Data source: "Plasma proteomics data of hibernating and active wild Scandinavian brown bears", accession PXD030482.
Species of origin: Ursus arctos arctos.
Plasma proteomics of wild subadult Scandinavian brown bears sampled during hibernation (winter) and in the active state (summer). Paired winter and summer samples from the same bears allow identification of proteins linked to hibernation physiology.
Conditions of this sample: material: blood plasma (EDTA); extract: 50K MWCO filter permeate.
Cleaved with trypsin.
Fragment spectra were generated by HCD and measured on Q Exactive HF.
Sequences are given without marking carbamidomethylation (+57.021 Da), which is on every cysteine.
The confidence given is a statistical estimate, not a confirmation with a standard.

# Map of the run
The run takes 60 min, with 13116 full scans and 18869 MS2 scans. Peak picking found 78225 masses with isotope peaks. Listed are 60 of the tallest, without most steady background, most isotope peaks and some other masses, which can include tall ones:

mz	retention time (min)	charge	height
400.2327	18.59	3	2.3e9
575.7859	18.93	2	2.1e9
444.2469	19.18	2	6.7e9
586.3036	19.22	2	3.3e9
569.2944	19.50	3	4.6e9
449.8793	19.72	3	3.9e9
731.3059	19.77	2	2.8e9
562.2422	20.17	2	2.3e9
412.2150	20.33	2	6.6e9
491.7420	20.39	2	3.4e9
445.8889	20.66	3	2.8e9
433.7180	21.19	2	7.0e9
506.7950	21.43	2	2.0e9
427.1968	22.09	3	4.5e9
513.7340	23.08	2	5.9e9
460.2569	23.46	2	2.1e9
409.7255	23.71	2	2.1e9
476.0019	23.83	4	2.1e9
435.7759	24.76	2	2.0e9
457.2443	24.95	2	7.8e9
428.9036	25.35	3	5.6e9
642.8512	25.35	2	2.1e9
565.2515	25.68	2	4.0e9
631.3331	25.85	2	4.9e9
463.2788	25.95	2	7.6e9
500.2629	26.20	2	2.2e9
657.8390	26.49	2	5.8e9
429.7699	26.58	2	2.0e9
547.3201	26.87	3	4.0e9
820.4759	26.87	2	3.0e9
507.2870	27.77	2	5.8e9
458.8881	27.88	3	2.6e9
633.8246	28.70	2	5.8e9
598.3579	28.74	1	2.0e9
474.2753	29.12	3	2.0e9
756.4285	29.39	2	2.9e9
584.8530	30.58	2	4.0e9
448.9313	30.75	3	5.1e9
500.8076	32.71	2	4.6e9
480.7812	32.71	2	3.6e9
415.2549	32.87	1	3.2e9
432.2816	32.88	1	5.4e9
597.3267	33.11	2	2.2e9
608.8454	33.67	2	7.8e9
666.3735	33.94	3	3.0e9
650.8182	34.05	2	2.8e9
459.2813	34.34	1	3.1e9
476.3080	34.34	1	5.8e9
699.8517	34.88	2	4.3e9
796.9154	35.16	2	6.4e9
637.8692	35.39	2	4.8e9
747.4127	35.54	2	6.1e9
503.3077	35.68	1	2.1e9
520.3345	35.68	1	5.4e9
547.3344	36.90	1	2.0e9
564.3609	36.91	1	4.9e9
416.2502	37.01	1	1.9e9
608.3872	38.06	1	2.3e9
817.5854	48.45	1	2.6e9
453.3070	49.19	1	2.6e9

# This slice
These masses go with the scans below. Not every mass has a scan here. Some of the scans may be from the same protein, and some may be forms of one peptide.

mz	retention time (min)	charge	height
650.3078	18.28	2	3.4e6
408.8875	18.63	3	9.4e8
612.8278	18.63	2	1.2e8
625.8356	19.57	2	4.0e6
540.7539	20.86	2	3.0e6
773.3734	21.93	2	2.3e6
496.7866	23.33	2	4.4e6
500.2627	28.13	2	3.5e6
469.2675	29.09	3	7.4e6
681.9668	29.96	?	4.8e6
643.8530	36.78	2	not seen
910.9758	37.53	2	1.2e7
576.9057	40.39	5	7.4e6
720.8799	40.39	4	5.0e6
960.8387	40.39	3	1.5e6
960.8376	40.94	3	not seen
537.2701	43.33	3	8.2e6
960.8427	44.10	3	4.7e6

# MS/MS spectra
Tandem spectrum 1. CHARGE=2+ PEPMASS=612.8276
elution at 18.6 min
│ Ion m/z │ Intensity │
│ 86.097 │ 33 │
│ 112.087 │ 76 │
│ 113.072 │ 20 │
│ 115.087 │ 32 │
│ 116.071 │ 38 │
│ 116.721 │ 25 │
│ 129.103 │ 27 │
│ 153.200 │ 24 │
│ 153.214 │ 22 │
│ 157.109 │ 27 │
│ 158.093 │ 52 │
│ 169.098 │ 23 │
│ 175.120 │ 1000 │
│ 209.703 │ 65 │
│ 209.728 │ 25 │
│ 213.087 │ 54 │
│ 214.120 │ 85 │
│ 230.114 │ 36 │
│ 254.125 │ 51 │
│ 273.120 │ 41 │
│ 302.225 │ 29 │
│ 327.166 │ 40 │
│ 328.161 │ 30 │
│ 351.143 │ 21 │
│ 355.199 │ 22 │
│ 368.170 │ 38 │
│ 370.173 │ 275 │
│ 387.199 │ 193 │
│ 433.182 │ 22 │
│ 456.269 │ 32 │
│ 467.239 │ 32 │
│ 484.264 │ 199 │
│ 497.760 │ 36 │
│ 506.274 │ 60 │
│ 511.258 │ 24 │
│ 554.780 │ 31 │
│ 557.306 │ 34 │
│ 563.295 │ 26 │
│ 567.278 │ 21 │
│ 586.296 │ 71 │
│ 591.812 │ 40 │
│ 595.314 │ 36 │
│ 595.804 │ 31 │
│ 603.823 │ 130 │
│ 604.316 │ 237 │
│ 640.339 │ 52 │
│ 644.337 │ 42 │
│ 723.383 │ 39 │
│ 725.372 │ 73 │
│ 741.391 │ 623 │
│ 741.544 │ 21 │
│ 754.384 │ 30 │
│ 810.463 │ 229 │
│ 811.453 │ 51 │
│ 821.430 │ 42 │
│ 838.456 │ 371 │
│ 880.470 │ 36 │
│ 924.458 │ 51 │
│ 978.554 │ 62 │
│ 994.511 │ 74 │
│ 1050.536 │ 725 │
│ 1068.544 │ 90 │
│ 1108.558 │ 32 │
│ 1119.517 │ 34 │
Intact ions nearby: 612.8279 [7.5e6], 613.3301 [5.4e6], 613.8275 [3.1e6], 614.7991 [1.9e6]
Match: VNNRPSGIPDR - 0.99
Peaks accounted for:
175.12  y1
387.20  y3
557.31  y5
644.34  y6
741.39  y7
506.27  y9²⁺
563.30  y10²⁺
214.12  b2
328.16  b3
484.26  b4
725.37  b7
838.46  b8
1050.54  b10
157.11  y1-H2O
158.09  y1-NH3
273.12  y2-NH3
370.17  y3-NH3
723.38  y7-H2O
880.47  y8-NH3
994.51  y9-NH3
497.76  y9-NH3²⁺
1108.56  y10-NH3
554.78  y10-NH3²⁺
467.24  b4-NH3
821.43  b8-NH3
456.27  a4
810.46  a8
603.82  precursor-H2O²⁺
604.32  precursor-NH3²⁺
213.09  int. PD
355.20  int. PSGI
567.28  int. PSGIPD
86.10  L/I immonium
112.09  R-NH3 immonium

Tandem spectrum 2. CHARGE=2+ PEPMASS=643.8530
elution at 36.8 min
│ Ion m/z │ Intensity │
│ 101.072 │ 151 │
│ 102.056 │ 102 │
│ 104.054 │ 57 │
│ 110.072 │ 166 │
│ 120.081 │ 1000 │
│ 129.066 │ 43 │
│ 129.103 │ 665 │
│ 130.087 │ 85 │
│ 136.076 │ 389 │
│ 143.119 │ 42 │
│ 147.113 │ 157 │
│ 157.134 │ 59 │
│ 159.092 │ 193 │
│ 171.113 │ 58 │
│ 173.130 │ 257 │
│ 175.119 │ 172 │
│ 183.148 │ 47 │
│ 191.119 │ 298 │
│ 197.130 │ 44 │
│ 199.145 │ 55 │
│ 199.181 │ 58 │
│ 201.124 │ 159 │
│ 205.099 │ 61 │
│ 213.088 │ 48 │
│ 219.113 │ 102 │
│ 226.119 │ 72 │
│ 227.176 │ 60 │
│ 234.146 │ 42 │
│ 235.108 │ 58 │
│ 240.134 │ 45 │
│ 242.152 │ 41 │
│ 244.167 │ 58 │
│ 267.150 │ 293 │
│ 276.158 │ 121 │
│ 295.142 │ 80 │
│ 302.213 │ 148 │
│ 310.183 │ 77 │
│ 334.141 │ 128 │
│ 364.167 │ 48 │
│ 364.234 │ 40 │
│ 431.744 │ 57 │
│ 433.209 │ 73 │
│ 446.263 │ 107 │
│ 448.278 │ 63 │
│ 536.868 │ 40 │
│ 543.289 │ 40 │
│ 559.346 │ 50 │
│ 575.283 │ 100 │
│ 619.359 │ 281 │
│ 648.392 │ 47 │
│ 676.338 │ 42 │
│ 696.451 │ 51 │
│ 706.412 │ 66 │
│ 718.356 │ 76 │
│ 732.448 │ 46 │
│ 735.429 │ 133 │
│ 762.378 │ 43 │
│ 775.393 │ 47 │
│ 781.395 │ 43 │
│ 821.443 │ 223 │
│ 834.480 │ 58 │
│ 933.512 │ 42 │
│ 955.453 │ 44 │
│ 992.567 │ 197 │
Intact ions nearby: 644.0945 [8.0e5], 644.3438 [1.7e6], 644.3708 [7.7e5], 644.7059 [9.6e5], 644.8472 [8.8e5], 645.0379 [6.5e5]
Match: FFSAVSTVLTSK - 0.99
Peaks accounted for:
147.11  y1
234.15  y2
448.28  y4
648.39  y6
735.43  y7
834.48  y8
992.57  y10
295.14  b2
129.10  y1-H2O
130.09  y1-NH3
364.17  b3-H2O
267.15  a2
120.08  F immonium

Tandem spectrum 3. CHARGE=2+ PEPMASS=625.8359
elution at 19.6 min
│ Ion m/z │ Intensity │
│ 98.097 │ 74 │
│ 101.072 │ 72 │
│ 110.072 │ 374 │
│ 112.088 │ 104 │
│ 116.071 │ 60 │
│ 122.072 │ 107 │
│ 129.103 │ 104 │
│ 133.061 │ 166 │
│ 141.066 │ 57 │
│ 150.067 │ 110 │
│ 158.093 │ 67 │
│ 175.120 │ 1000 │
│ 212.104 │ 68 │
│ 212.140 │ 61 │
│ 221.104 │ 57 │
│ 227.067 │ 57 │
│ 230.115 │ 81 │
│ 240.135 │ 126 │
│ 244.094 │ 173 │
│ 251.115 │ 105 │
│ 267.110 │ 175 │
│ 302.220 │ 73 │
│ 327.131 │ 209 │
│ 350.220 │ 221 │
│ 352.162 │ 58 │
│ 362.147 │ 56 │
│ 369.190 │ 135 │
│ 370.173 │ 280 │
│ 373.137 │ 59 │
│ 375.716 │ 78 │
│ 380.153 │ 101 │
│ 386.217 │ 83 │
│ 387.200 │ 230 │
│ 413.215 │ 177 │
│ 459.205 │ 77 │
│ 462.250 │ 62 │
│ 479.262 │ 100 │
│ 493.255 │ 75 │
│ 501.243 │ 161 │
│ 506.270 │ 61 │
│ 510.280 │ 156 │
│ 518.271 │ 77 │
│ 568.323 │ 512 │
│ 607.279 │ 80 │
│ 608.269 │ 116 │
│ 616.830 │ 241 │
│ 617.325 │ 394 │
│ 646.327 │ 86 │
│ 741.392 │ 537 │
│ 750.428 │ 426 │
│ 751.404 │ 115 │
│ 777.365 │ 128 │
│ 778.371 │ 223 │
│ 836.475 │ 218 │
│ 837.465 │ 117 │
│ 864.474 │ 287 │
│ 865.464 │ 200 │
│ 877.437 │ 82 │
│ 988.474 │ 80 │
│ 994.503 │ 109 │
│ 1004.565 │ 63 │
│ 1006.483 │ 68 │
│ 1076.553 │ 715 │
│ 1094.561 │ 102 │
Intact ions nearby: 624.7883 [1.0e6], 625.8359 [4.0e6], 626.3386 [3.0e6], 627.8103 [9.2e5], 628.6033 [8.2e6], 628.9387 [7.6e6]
Match: [Delta:H(2)C(2)]-VNNRPSGIPDR - 0.35
Peaks accounted for:
175.12  y1
387.20  y3
741.39  y7
506.27  y9²⁺
240.14  b2
510.28  b4
864.47  b8
1076.55  b10
158.09  y1-NH3
369.19  y3-H2O
370.17  y3-NH3
994.50  y9-NH3
493.26  b4-NH3
98.10  a1
212.14  a2
836.48  a8
616.83  precursor-H2O²⁺
617.33  precursor-NH3²⁺
112.09  R-NH3 immonium

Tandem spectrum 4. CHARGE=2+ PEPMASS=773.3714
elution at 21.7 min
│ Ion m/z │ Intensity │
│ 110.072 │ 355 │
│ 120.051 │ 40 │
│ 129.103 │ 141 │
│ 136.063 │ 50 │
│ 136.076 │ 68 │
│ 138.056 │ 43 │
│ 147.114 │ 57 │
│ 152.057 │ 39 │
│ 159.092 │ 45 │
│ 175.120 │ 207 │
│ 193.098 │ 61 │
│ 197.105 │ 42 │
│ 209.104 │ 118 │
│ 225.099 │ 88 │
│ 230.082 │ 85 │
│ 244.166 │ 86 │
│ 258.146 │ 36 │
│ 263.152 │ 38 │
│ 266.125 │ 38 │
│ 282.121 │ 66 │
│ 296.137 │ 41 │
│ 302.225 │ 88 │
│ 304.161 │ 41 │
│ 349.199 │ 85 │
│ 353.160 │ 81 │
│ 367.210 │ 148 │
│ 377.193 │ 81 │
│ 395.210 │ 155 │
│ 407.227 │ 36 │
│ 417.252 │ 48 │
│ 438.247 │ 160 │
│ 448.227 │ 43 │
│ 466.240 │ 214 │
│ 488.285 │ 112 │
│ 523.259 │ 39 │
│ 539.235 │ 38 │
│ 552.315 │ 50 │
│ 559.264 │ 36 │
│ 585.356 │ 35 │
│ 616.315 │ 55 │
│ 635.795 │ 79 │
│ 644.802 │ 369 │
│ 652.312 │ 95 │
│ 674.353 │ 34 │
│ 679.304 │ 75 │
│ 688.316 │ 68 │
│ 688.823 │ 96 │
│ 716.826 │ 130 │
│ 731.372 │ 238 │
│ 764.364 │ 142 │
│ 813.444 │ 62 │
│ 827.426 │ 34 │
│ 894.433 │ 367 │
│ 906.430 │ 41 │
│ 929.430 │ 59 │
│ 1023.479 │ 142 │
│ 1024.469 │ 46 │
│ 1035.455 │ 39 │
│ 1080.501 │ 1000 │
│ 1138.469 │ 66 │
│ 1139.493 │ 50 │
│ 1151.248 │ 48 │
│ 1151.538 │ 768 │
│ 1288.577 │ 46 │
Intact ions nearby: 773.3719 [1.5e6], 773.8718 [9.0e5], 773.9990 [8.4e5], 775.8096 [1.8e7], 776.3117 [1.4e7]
Match: IGSHAGEYGGEALER - 0.99
Peaks accounted for:
175.12  y1
304.16  y2
417.25  y3
488.29  y4
674.35  y6
731.37  y7
894.43  y8
1023.48  y9
1080.50  y10
1151.54  y11
1288.58  y12
644.80  y12²⁺
688.32  y13²⁺
716.83  y14²⁺
258.15  b3
395.21  b4
466.24  b5
523.26  b6
652.31  b7
929.43  b10
635.80  y12-H2O²⁺
679.30  y13-H2O²⁺
377.19  b4-H2O
448.23  b5-H2O
367.21  a4
438.25  a5
764.36  precursor-H2O²⁺
197.11  int. SH-CO
209.10  int. HA
225.10  int. SH
266.13  int. HAG
282.12  int. GSH
296.14  int. SHA
353.16  int. GSHA
110.07  H immonium
136.08  Y immonium
688.82  y13²⁺ iso1

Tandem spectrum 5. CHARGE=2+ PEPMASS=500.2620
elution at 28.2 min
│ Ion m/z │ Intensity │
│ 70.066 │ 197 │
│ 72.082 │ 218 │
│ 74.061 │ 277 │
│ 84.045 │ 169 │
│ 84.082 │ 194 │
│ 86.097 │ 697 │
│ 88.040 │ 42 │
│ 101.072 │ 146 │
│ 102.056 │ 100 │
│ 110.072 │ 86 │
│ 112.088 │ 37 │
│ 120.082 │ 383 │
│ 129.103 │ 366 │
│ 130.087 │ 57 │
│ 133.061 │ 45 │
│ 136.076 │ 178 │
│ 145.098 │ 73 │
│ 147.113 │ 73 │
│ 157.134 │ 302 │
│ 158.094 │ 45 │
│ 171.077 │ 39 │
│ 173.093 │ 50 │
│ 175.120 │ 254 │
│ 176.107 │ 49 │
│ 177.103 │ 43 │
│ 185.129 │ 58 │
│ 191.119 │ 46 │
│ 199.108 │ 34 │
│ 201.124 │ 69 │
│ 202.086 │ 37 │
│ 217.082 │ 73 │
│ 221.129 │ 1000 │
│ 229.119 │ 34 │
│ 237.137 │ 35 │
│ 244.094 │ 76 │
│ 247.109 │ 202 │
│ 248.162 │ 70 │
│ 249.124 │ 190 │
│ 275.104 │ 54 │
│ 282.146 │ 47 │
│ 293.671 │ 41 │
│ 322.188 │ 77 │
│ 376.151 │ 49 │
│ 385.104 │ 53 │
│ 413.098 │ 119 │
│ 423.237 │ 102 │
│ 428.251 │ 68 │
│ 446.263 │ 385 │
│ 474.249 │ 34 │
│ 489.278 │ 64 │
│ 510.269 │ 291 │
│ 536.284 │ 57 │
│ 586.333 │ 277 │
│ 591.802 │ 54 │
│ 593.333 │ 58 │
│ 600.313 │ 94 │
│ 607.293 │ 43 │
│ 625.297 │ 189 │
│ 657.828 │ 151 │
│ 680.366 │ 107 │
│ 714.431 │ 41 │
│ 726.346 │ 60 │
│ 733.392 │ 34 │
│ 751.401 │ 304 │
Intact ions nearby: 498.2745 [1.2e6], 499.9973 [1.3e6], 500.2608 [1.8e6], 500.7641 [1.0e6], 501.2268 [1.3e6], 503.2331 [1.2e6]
Match: TFASFPTTK - 0.99
Peaks accounted for:
147.11  y1
248.16  y2
446.26  y4
593.33  y5
680.37  y6
751.40  y7
249.12  b2
129.10  y1-H2O
130.09  y1-NH3
428.25  y4-H2O
733.39  y7-H2O
74.06  a1
221.13  a2
70.07  P immonium
84.08  K-NH3 immonium
120.08  F immonium

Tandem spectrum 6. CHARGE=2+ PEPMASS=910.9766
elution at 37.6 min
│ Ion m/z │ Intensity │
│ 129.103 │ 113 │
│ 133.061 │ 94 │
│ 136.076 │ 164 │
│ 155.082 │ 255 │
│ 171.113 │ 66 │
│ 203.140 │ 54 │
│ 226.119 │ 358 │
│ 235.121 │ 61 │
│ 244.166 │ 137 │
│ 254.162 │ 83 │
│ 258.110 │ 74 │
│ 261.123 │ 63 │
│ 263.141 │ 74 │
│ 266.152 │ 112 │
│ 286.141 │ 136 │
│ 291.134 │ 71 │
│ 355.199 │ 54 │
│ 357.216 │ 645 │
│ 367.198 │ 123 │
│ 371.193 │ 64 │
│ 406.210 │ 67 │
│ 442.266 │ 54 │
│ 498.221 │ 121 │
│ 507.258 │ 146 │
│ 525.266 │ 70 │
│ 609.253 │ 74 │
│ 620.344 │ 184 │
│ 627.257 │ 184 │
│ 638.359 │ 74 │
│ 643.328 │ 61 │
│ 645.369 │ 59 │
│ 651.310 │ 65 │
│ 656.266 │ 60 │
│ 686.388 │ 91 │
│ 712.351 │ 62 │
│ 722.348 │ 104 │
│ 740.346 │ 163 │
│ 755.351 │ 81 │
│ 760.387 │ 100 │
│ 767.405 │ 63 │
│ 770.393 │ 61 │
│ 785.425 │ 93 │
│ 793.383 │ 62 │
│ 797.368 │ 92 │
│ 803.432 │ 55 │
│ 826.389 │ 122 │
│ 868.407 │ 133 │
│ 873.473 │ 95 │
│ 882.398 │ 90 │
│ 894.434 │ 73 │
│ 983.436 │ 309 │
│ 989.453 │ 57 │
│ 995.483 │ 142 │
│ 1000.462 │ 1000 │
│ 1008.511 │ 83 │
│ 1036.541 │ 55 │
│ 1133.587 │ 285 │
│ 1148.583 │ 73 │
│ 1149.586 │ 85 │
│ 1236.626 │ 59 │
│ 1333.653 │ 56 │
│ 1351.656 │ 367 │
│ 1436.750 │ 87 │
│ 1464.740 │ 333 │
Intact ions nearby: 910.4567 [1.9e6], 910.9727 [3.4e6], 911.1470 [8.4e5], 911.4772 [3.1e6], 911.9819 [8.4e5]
Match: VADALTTAAGHLDDLPGAL - 0.90
Peaks accounted for:
203.14  y2
357.22  y4
1149.59  y12
171.11  b2
286.14  b3
1008.51  b11
1236.63  b13
1351.66  b14
1464.74  b15
1333.65  b14-H2O
1436.75  a15
226.12  int. PGA
258.11  int. ADA
371.19  int. ADAL

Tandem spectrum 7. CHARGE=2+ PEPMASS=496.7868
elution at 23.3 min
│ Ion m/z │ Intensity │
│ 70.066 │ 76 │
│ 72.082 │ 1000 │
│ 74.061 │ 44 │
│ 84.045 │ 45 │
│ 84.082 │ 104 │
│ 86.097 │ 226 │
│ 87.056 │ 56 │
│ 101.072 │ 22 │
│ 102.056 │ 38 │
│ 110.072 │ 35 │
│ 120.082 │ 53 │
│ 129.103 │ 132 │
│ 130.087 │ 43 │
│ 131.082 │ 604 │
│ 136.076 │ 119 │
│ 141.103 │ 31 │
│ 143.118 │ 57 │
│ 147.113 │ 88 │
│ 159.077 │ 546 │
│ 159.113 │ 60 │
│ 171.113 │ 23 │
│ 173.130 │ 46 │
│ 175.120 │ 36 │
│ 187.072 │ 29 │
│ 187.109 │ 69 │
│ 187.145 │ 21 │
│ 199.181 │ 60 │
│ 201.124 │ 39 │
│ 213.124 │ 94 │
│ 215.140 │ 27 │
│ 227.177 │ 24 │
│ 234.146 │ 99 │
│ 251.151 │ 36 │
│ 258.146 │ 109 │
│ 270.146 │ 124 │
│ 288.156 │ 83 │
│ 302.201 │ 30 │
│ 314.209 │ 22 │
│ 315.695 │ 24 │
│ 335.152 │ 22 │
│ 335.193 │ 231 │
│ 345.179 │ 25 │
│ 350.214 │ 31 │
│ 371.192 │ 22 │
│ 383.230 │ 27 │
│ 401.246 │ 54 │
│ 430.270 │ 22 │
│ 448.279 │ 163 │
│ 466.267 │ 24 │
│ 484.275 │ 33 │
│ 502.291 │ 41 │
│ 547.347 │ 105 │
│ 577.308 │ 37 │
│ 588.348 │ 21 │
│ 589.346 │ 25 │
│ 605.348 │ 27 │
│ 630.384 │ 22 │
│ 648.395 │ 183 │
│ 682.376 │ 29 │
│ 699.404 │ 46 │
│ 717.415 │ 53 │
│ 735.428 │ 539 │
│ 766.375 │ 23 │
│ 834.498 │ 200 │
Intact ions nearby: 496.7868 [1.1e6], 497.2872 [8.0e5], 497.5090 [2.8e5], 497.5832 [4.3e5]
Against scan 2, this peptide measures about 294.13 Da lighter. The peaks in common include that scan's y1, y2, y4, y6, y7 and y8.
Match: SAVSTVLTSK - 0.99
Peaks accounted for:
147.11  y1
234.15  y2
335.19  y3
448.28  y4
547.35  y5
648.40  y6
735.43  y7
834.50  y8
159.08  b2
258.15  b3
345.18  b4
129.10  y1-H2O
130.09  y1-NH3
430.27  y4-H2O
630.38  y6-H2O
315.70  y6-H2O²⁺
717.42  y7-H2O
131.08  a2
143.12  int. AV-CO
159.11  int. VS-CO
171.11  int. AV
173.13  int. TV-CO
187.11  int. VS
187.15  int. LT-CO
201.12  int. TV
215.14  int. LT
270.15  int. VST-H2O
288.16  int. VST
314.21  int. TVL
72.08  V immonium
74.06  T immonium
84.08  K-NH3 immonium
86.10  L/I immonium

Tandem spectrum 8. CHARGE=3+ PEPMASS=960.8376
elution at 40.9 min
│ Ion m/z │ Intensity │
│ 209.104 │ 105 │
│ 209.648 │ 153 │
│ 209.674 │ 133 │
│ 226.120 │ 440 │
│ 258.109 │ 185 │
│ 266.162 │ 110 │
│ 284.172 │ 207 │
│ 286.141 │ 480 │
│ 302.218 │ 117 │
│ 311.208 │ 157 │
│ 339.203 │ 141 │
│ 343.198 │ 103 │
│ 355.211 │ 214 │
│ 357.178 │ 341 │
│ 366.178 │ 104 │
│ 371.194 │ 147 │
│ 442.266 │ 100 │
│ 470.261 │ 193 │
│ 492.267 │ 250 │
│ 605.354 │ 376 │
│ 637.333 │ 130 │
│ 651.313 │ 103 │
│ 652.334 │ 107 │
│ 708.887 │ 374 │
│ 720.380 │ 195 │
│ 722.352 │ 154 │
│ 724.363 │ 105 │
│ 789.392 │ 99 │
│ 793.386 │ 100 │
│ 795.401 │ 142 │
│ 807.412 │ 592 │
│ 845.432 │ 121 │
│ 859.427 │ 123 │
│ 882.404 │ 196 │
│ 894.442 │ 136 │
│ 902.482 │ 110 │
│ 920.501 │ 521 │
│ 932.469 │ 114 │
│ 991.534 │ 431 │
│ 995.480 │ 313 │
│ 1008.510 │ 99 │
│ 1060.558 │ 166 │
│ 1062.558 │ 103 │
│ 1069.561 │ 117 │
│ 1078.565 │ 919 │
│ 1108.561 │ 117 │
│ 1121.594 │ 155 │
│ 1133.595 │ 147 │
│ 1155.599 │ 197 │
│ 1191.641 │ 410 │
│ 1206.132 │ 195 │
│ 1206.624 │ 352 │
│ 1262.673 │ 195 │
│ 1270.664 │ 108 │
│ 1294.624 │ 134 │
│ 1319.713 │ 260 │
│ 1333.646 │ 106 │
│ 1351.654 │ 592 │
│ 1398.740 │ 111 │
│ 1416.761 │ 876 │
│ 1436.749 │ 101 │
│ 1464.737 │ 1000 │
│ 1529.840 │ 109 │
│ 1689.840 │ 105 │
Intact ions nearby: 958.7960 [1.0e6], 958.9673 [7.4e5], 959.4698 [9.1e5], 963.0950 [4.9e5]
Against scan 6, this peptide measures about 1059.55 Da heavier. The peaks in common include scan 6's b3, b11, b14 and b15. Moved by the same mass: that scan's y2 to 1262.67 (y12 here), y4 to 1416.76 (y14 here).
Match: VADALTTAAGHLDDLPGALSALSDLHAHK - 0.99
Peaks accounted for:
284.17  y2
355.21  y3
492.27  y4
605.35  y5
720.38  y6
807.41  y7
920.50  y8
991.53  y9
1078.57  y10
1191.64  y11
1262.67  y12
1319.71  y13
1416.76  y14
708.89  y14²⁺
1529.84  y15
1069.56  y21²⁺
1155.60  y23²⁺
1206.13  y24²⁺
286.14  b3
357.18  b4
470.26  b5
1008.51  b11
1121.59  b12
1351.65  b14
1464.74  b15
1689.84  b18
845.43  b18²⁺
266.16  y2-H2O
789.39  y7-H2O
902.48  y8-H2O
1060.56  y10-H2O
1398.74  y14-H2O
1333.65  b14-H2O
442.27  a5
1436.75  a15
209.10  int. HA
226.12  int. PGA
258.11  int. ADA
339.20  int. LPGA
343.20  int. ALSA
366.18  int. HLD
371.19  int. ADAL
1206.62  y24²⁺ iso1

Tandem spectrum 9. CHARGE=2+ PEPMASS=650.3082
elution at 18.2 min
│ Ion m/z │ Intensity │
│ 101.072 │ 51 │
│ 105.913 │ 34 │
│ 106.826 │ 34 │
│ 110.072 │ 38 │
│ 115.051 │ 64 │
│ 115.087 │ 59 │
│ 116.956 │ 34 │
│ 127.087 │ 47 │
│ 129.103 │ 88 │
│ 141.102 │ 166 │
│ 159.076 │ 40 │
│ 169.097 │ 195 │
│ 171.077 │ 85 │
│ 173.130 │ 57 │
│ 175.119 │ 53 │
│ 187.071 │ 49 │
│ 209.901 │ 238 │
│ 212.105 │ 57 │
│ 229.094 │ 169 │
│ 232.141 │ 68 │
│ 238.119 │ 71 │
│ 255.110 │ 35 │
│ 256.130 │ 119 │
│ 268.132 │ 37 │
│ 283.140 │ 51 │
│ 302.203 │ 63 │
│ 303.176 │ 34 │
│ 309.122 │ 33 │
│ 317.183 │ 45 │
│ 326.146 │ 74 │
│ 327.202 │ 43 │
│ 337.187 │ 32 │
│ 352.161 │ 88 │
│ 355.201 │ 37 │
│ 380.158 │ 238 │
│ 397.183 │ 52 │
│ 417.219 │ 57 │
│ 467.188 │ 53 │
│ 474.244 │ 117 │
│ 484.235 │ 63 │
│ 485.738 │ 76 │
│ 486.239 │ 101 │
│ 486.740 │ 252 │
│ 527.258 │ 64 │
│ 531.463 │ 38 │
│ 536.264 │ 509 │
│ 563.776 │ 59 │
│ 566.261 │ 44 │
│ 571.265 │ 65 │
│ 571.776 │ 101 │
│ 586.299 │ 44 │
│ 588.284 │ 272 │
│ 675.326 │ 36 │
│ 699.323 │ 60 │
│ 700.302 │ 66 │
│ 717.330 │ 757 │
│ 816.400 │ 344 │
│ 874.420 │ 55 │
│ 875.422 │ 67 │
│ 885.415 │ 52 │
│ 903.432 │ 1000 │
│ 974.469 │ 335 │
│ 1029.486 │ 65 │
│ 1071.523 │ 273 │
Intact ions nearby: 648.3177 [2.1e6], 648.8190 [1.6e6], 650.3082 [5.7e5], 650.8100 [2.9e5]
Match: GGNPASVENGNAGR - 0.99
Peaks accounted for:
175.12  y1
232.14  y2
303.18  y3
417.22  y4
474.24  y5
588.28  y6
717.33  y7
816.40  y8
903.43  y9
974.47  y10
1071.52  y11
536.26  y11²⁺
115.05  b2
229.09  b3
326.15  b4
397.18  b5
571.27  y6-NH3
699.32  y7-H2O
700.30  y7-NH3
885.42  y9-H2O
527.26  y11-H2O²⁺
309.12  b4-NH3
380.16  b5-NH3
467.19  b6-NH3
566.26  b7-NH3
141.10  int. PA-CO
159.08  int. AS
169.10  int. PA
212.11  int. NP
238.12  int. PAS-H2O
256.13  int. PAS
283.14  int. NPA
355.20  int. PASV

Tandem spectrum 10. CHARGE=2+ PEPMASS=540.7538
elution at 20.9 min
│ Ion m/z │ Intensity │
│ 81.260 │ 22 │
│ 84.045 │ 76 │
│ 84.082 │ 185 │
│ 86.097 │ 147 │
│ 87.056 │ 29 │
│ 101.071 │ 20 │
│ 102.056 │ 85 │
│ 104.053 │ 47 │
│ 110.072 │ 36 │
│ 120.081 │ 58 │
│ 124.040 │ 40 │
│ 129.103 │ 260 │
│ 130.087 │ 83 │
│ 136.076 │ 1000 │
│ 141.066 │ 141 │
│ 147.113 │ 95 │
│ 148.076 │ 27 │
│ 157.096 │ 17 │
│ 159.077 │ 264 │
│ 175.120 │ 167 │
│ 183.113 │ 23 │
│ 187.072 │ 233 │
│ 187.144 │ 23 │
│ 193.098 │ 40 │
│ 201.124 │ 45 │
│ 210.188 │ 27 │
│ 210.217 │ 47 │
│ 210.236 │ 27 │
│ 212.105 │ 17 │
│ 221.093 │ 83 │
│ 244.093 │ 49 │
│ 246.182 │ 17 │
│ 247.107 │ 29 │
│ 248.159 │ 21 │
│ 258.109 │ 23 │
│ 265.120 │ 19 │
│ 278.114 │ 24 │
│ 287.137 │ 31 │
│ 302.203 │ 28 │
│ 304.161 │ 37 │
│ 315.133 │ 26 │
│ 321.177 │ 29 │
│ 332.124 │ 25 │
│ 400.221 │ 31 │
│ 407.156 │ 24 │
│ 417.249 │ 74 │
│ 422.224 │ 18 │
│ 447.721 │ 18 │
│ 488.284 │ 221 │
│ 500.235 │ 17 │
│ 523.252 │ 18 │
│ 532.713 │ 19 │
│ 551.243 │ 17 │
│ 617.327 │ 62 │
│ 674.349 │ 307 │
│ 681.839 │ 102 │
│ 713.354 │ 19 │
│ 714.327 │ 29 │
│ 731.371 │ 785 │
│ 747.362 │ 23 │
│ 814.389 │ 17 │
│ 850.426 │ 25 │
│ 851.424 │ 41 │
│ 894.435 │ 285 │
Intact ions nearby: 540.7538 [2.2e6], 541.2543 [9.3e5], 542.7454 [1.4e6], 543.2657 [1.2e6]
Against scan 4, the neutral mass is about 465.24 Da lighter. Shared peaks include scan 4's y1, y2, y3, y4, y6, y7 and y8. Shifted by that mass: that scan's b7 to 187.07 (b2 here).
Match: GEYGGEALER - 0.99
Peaks accounted for:
175.12  y1
304.16  y2
417.25  y3
488.28  y4
617.33  y5
674.35  y6
731.37  y7
894.44  y8
447.72  y8²⁺
187.07  b2
407.16  b4
287.14  y2-NH3
400.22  y3-NH3
713.35  y7-H2O
332.12  b3-H2O
159.08  a2
193.10  int. YG-CO
221.09  int. YG
244.09  int. GGE
258.11  int. GEA
278.11  int. YGG
315.13  int. GGEA
84.05  E-H2O immonium
86.10  L/I immonium
102.06  E immonium
136.08  Y immonium

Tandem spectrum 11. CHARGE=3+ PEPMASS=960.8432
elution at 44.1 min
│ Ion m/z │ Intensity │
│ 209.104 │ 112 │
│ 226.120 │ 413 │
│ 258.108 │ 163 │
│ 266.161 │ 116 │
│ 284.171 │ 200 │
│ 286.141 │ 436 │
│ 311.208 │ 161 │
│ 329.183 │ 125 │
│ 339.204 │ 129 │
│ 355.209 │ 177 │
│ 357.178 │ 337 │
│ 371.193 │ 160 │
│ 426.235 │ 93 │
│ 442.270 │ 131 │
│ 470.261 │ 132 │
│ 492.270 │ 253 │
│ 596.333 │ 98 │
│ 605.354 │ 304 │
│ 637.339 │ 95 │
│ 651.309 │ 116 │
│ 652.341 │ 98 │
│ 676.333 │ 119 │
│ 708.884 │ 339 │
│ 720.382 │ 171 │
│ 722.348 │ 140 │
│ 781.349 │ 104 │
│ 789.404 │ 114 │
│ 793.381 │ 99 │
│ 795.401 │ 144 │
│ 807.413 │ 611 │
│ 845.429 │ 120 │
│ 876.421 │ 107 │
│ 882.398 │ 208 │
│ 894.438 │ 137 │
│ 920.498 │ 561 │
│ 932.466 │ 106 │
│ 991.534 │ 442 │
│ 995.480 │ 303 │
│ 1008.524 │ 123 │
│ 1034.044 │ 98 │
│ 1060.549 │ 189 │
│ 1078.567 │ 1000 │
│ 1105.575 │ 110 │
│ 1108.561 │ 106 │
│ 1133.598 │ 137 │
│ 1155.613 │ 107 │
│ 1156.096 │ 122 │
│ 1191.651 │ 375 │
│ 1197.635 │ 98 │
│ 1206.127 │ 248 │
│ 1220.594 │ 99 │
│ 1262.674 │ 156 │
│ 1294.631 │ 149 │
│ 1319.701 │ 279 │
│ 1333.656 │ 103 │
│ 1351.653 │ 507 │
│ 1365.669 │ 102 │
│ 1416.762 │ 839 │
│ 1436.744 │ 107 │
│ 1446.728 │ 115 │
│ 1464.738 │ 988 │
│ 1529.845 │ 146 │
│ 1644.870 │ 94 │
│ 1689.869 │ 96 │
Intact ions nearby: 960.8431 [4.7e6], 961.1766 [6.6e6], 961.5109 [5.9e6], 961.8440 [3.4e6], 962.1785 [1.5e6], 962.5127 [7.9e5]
The same precursor as scan 8, but 3 min later. Shared peaks include scan 8's y11, y12, y13, y14, y14²⁺, y15, y23²⁺ and y24²⁺.
Match: VADALTTAAGHLDDLPGALSALSDLHAHK - 0.90
Peaks accounted for:
284.17  y2
355.21  y3
492.27  y4
605.35  y5
720.38  y6
807.41  y7
920.50  y8
991.53  y9
1078.57  y10
1191.65  y11
596.33  y11²⁺
1262.67  y12
1319.70  y13
1416.76  y14
708.88  y14²⁺
1529.85  y15
1644.87  y16
1034.04  y20²⁺
1155.61  y23²⁺
1206.13  y24²⁺
286.14  b3
357.18  b4
470.26  b5
1008.52  b11
1351.65  b14
676.33  b14²⁺
1464.74  b15
1689.87  b18
845.43  b18²⁺
266.16  y2-H2O
789.40  y7-H2O
1060.55  y10-H2O
1333.66  b14-H2O
1446.73  b15-H2O
329.18  a4
442.27  a5
1436.74  a15
209.10  int. HA
226.12  int. PGA
258.11  int. ADA
339.20  int. LPGA
371.19  int. ADAL
426.24  int. PGALS

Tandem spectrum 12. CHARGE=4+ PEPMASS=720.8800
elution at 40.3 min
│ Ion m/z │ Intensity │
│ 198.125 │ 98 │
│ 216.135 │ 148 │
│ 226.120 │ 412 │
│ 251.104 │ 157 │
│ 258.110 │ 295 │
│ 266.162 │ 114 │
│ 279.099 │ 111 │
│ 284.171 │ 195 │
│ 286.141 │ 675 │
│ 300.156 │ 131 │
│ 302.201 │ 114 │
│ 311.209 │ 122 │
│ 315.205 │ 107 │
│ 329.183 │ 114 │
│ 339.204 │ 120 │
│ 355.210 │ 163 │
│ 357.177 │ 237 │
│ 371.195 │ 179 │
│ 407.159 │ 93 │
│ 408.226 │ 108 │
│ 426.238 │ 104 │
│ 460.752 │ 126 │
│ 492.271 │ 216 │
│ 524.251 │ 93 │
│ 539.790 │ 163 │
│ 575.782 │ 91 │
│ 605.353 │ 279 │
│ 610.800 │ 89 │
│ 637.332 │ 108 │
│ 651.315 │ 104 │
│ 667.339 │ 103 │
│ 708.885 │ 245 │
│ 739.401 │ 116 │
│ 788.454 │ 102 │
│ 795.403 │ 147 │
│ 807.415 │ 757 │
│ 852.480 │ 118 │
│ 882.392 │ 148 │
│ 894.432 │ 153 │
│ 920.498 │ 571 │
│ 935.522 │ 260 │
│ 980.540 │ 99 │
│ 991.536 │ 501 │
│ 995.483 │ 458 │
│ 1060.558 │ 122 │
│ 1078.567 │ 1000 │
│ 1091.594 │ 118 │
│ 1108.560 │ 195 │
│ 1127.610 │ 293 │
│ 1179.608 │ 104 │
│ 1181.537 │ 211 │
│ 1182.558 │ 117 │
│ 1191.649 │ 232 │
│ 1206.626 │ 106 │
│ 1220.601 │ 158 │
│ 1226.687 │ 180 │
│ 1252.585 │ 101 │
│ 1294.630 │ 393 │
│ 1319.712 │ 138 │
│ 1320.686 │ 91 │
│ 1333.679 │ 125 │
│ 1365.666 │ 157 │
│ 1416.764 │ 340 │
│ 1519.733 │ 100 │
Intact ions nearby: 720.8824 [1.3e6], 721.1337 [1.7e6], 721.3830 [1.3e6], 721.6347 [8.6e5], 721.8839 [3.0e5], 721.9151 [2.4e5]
The same neutral mass as scan 8, in a different charge state. The peaks in common include scan 8's y7, y8, y9, y10, y11, y13, y14 and y14²⁺.
Match: VADALTTAAGHLDDLPGALSALSDLHAHK - 0.90
Peaks accounted for:
284.17  y2
355.21  y3
492.27  y4
605.35  y5
807.42  y7
920.50  y8
460.75  y8²⁺
991.54  y9
1078.57  y10
539.79  y10²⁺
1191.65  y11
1319.71  y13
1416.76  y14
708.89  y14²⁺
286.14  b3
357.18  b4
266.16  y2-H2O
1060.56  y10-H2O
329.18  a4
226.12  int. PGA
258.11  int. ADA
300.16  int. DAL
339.20  int. LPGA
371.20  int. ADAL
426.24  int. PGALS
Looks chimeric with: SKVFQLFSSTLGK (2+), giving b2 216.14, b3 315.21, y7 739.40, y8 852.48, y9 980.54, y10 1127.61, y11 1226.69

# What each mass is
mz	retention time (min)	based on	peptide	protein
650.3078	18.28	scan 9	GGNPASVENGNAGR	SOD3
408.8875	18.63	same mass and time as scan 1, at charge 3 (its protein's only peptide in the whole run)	VNNRPSGIPDR	Ig-like domain-containing protein (A0A452QM74) (rests on one peptide)
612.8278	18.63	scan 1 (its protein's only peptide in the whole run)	VNNRPSGIPDR	Ig-like domain-containing protein (A0A452QM74) (rests on one peptide)
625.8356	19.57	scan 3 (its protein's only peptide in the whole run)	[Delta:H(2)C(2)]-VNNRPSGIPDR (only a guess)	Ig-like domain-containing protein (A0A452QM74), if the peptide is right (rests on one peptide)
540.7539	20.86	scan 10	GEYGGEALER	HBA (or a close relative)
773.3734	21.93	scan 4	IGSHAGEYGGEALER	HBA (or a close relative)
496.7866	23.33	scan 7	SAVSTVLTSK	HBA (or a close relative)
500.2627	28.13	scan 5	TFASFPTTK	HBA (or a close relative)
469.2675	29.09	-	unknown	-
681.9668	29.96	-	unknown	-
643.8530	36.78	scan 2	FFSAVSTVLTSK	HBA (or a close relative)
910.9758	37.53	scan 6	VADALTTAAGHLDDLPGAL	HBA (or a close relative)
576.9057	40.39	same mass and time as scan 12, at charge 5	VADALTTAAGHLDDLPGALSALSDLHAHK	HBA (or a close relative)
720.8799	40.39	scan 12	VADALTTAAGHLDDLPGALSALSDLHAHK	HBA (or a close relative)
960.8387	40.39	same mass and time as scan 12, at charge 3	VADALTTAAGHLDDLPGALSALSDLHAHK	HBA (or a close relative)
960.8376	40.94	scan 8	VADALTTAAGHLDDLPGALSALSDLHAHK	HBA (or a close relative)
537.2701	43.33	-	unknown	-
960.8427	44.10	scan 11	VADALTTAAGHLDDLPGALSALSDLHAHK	HBA (or a close relative)

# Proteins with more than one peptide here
- Scans 2, 4, 5, 6, 7, 8, 10, 11 and 12: 7 peptides of Hemoglobin subunit alpha (HBA, P68235, Ursus maritimus). These scans cover residues 18-41, 63-91 and 129-140 of its 142 residues.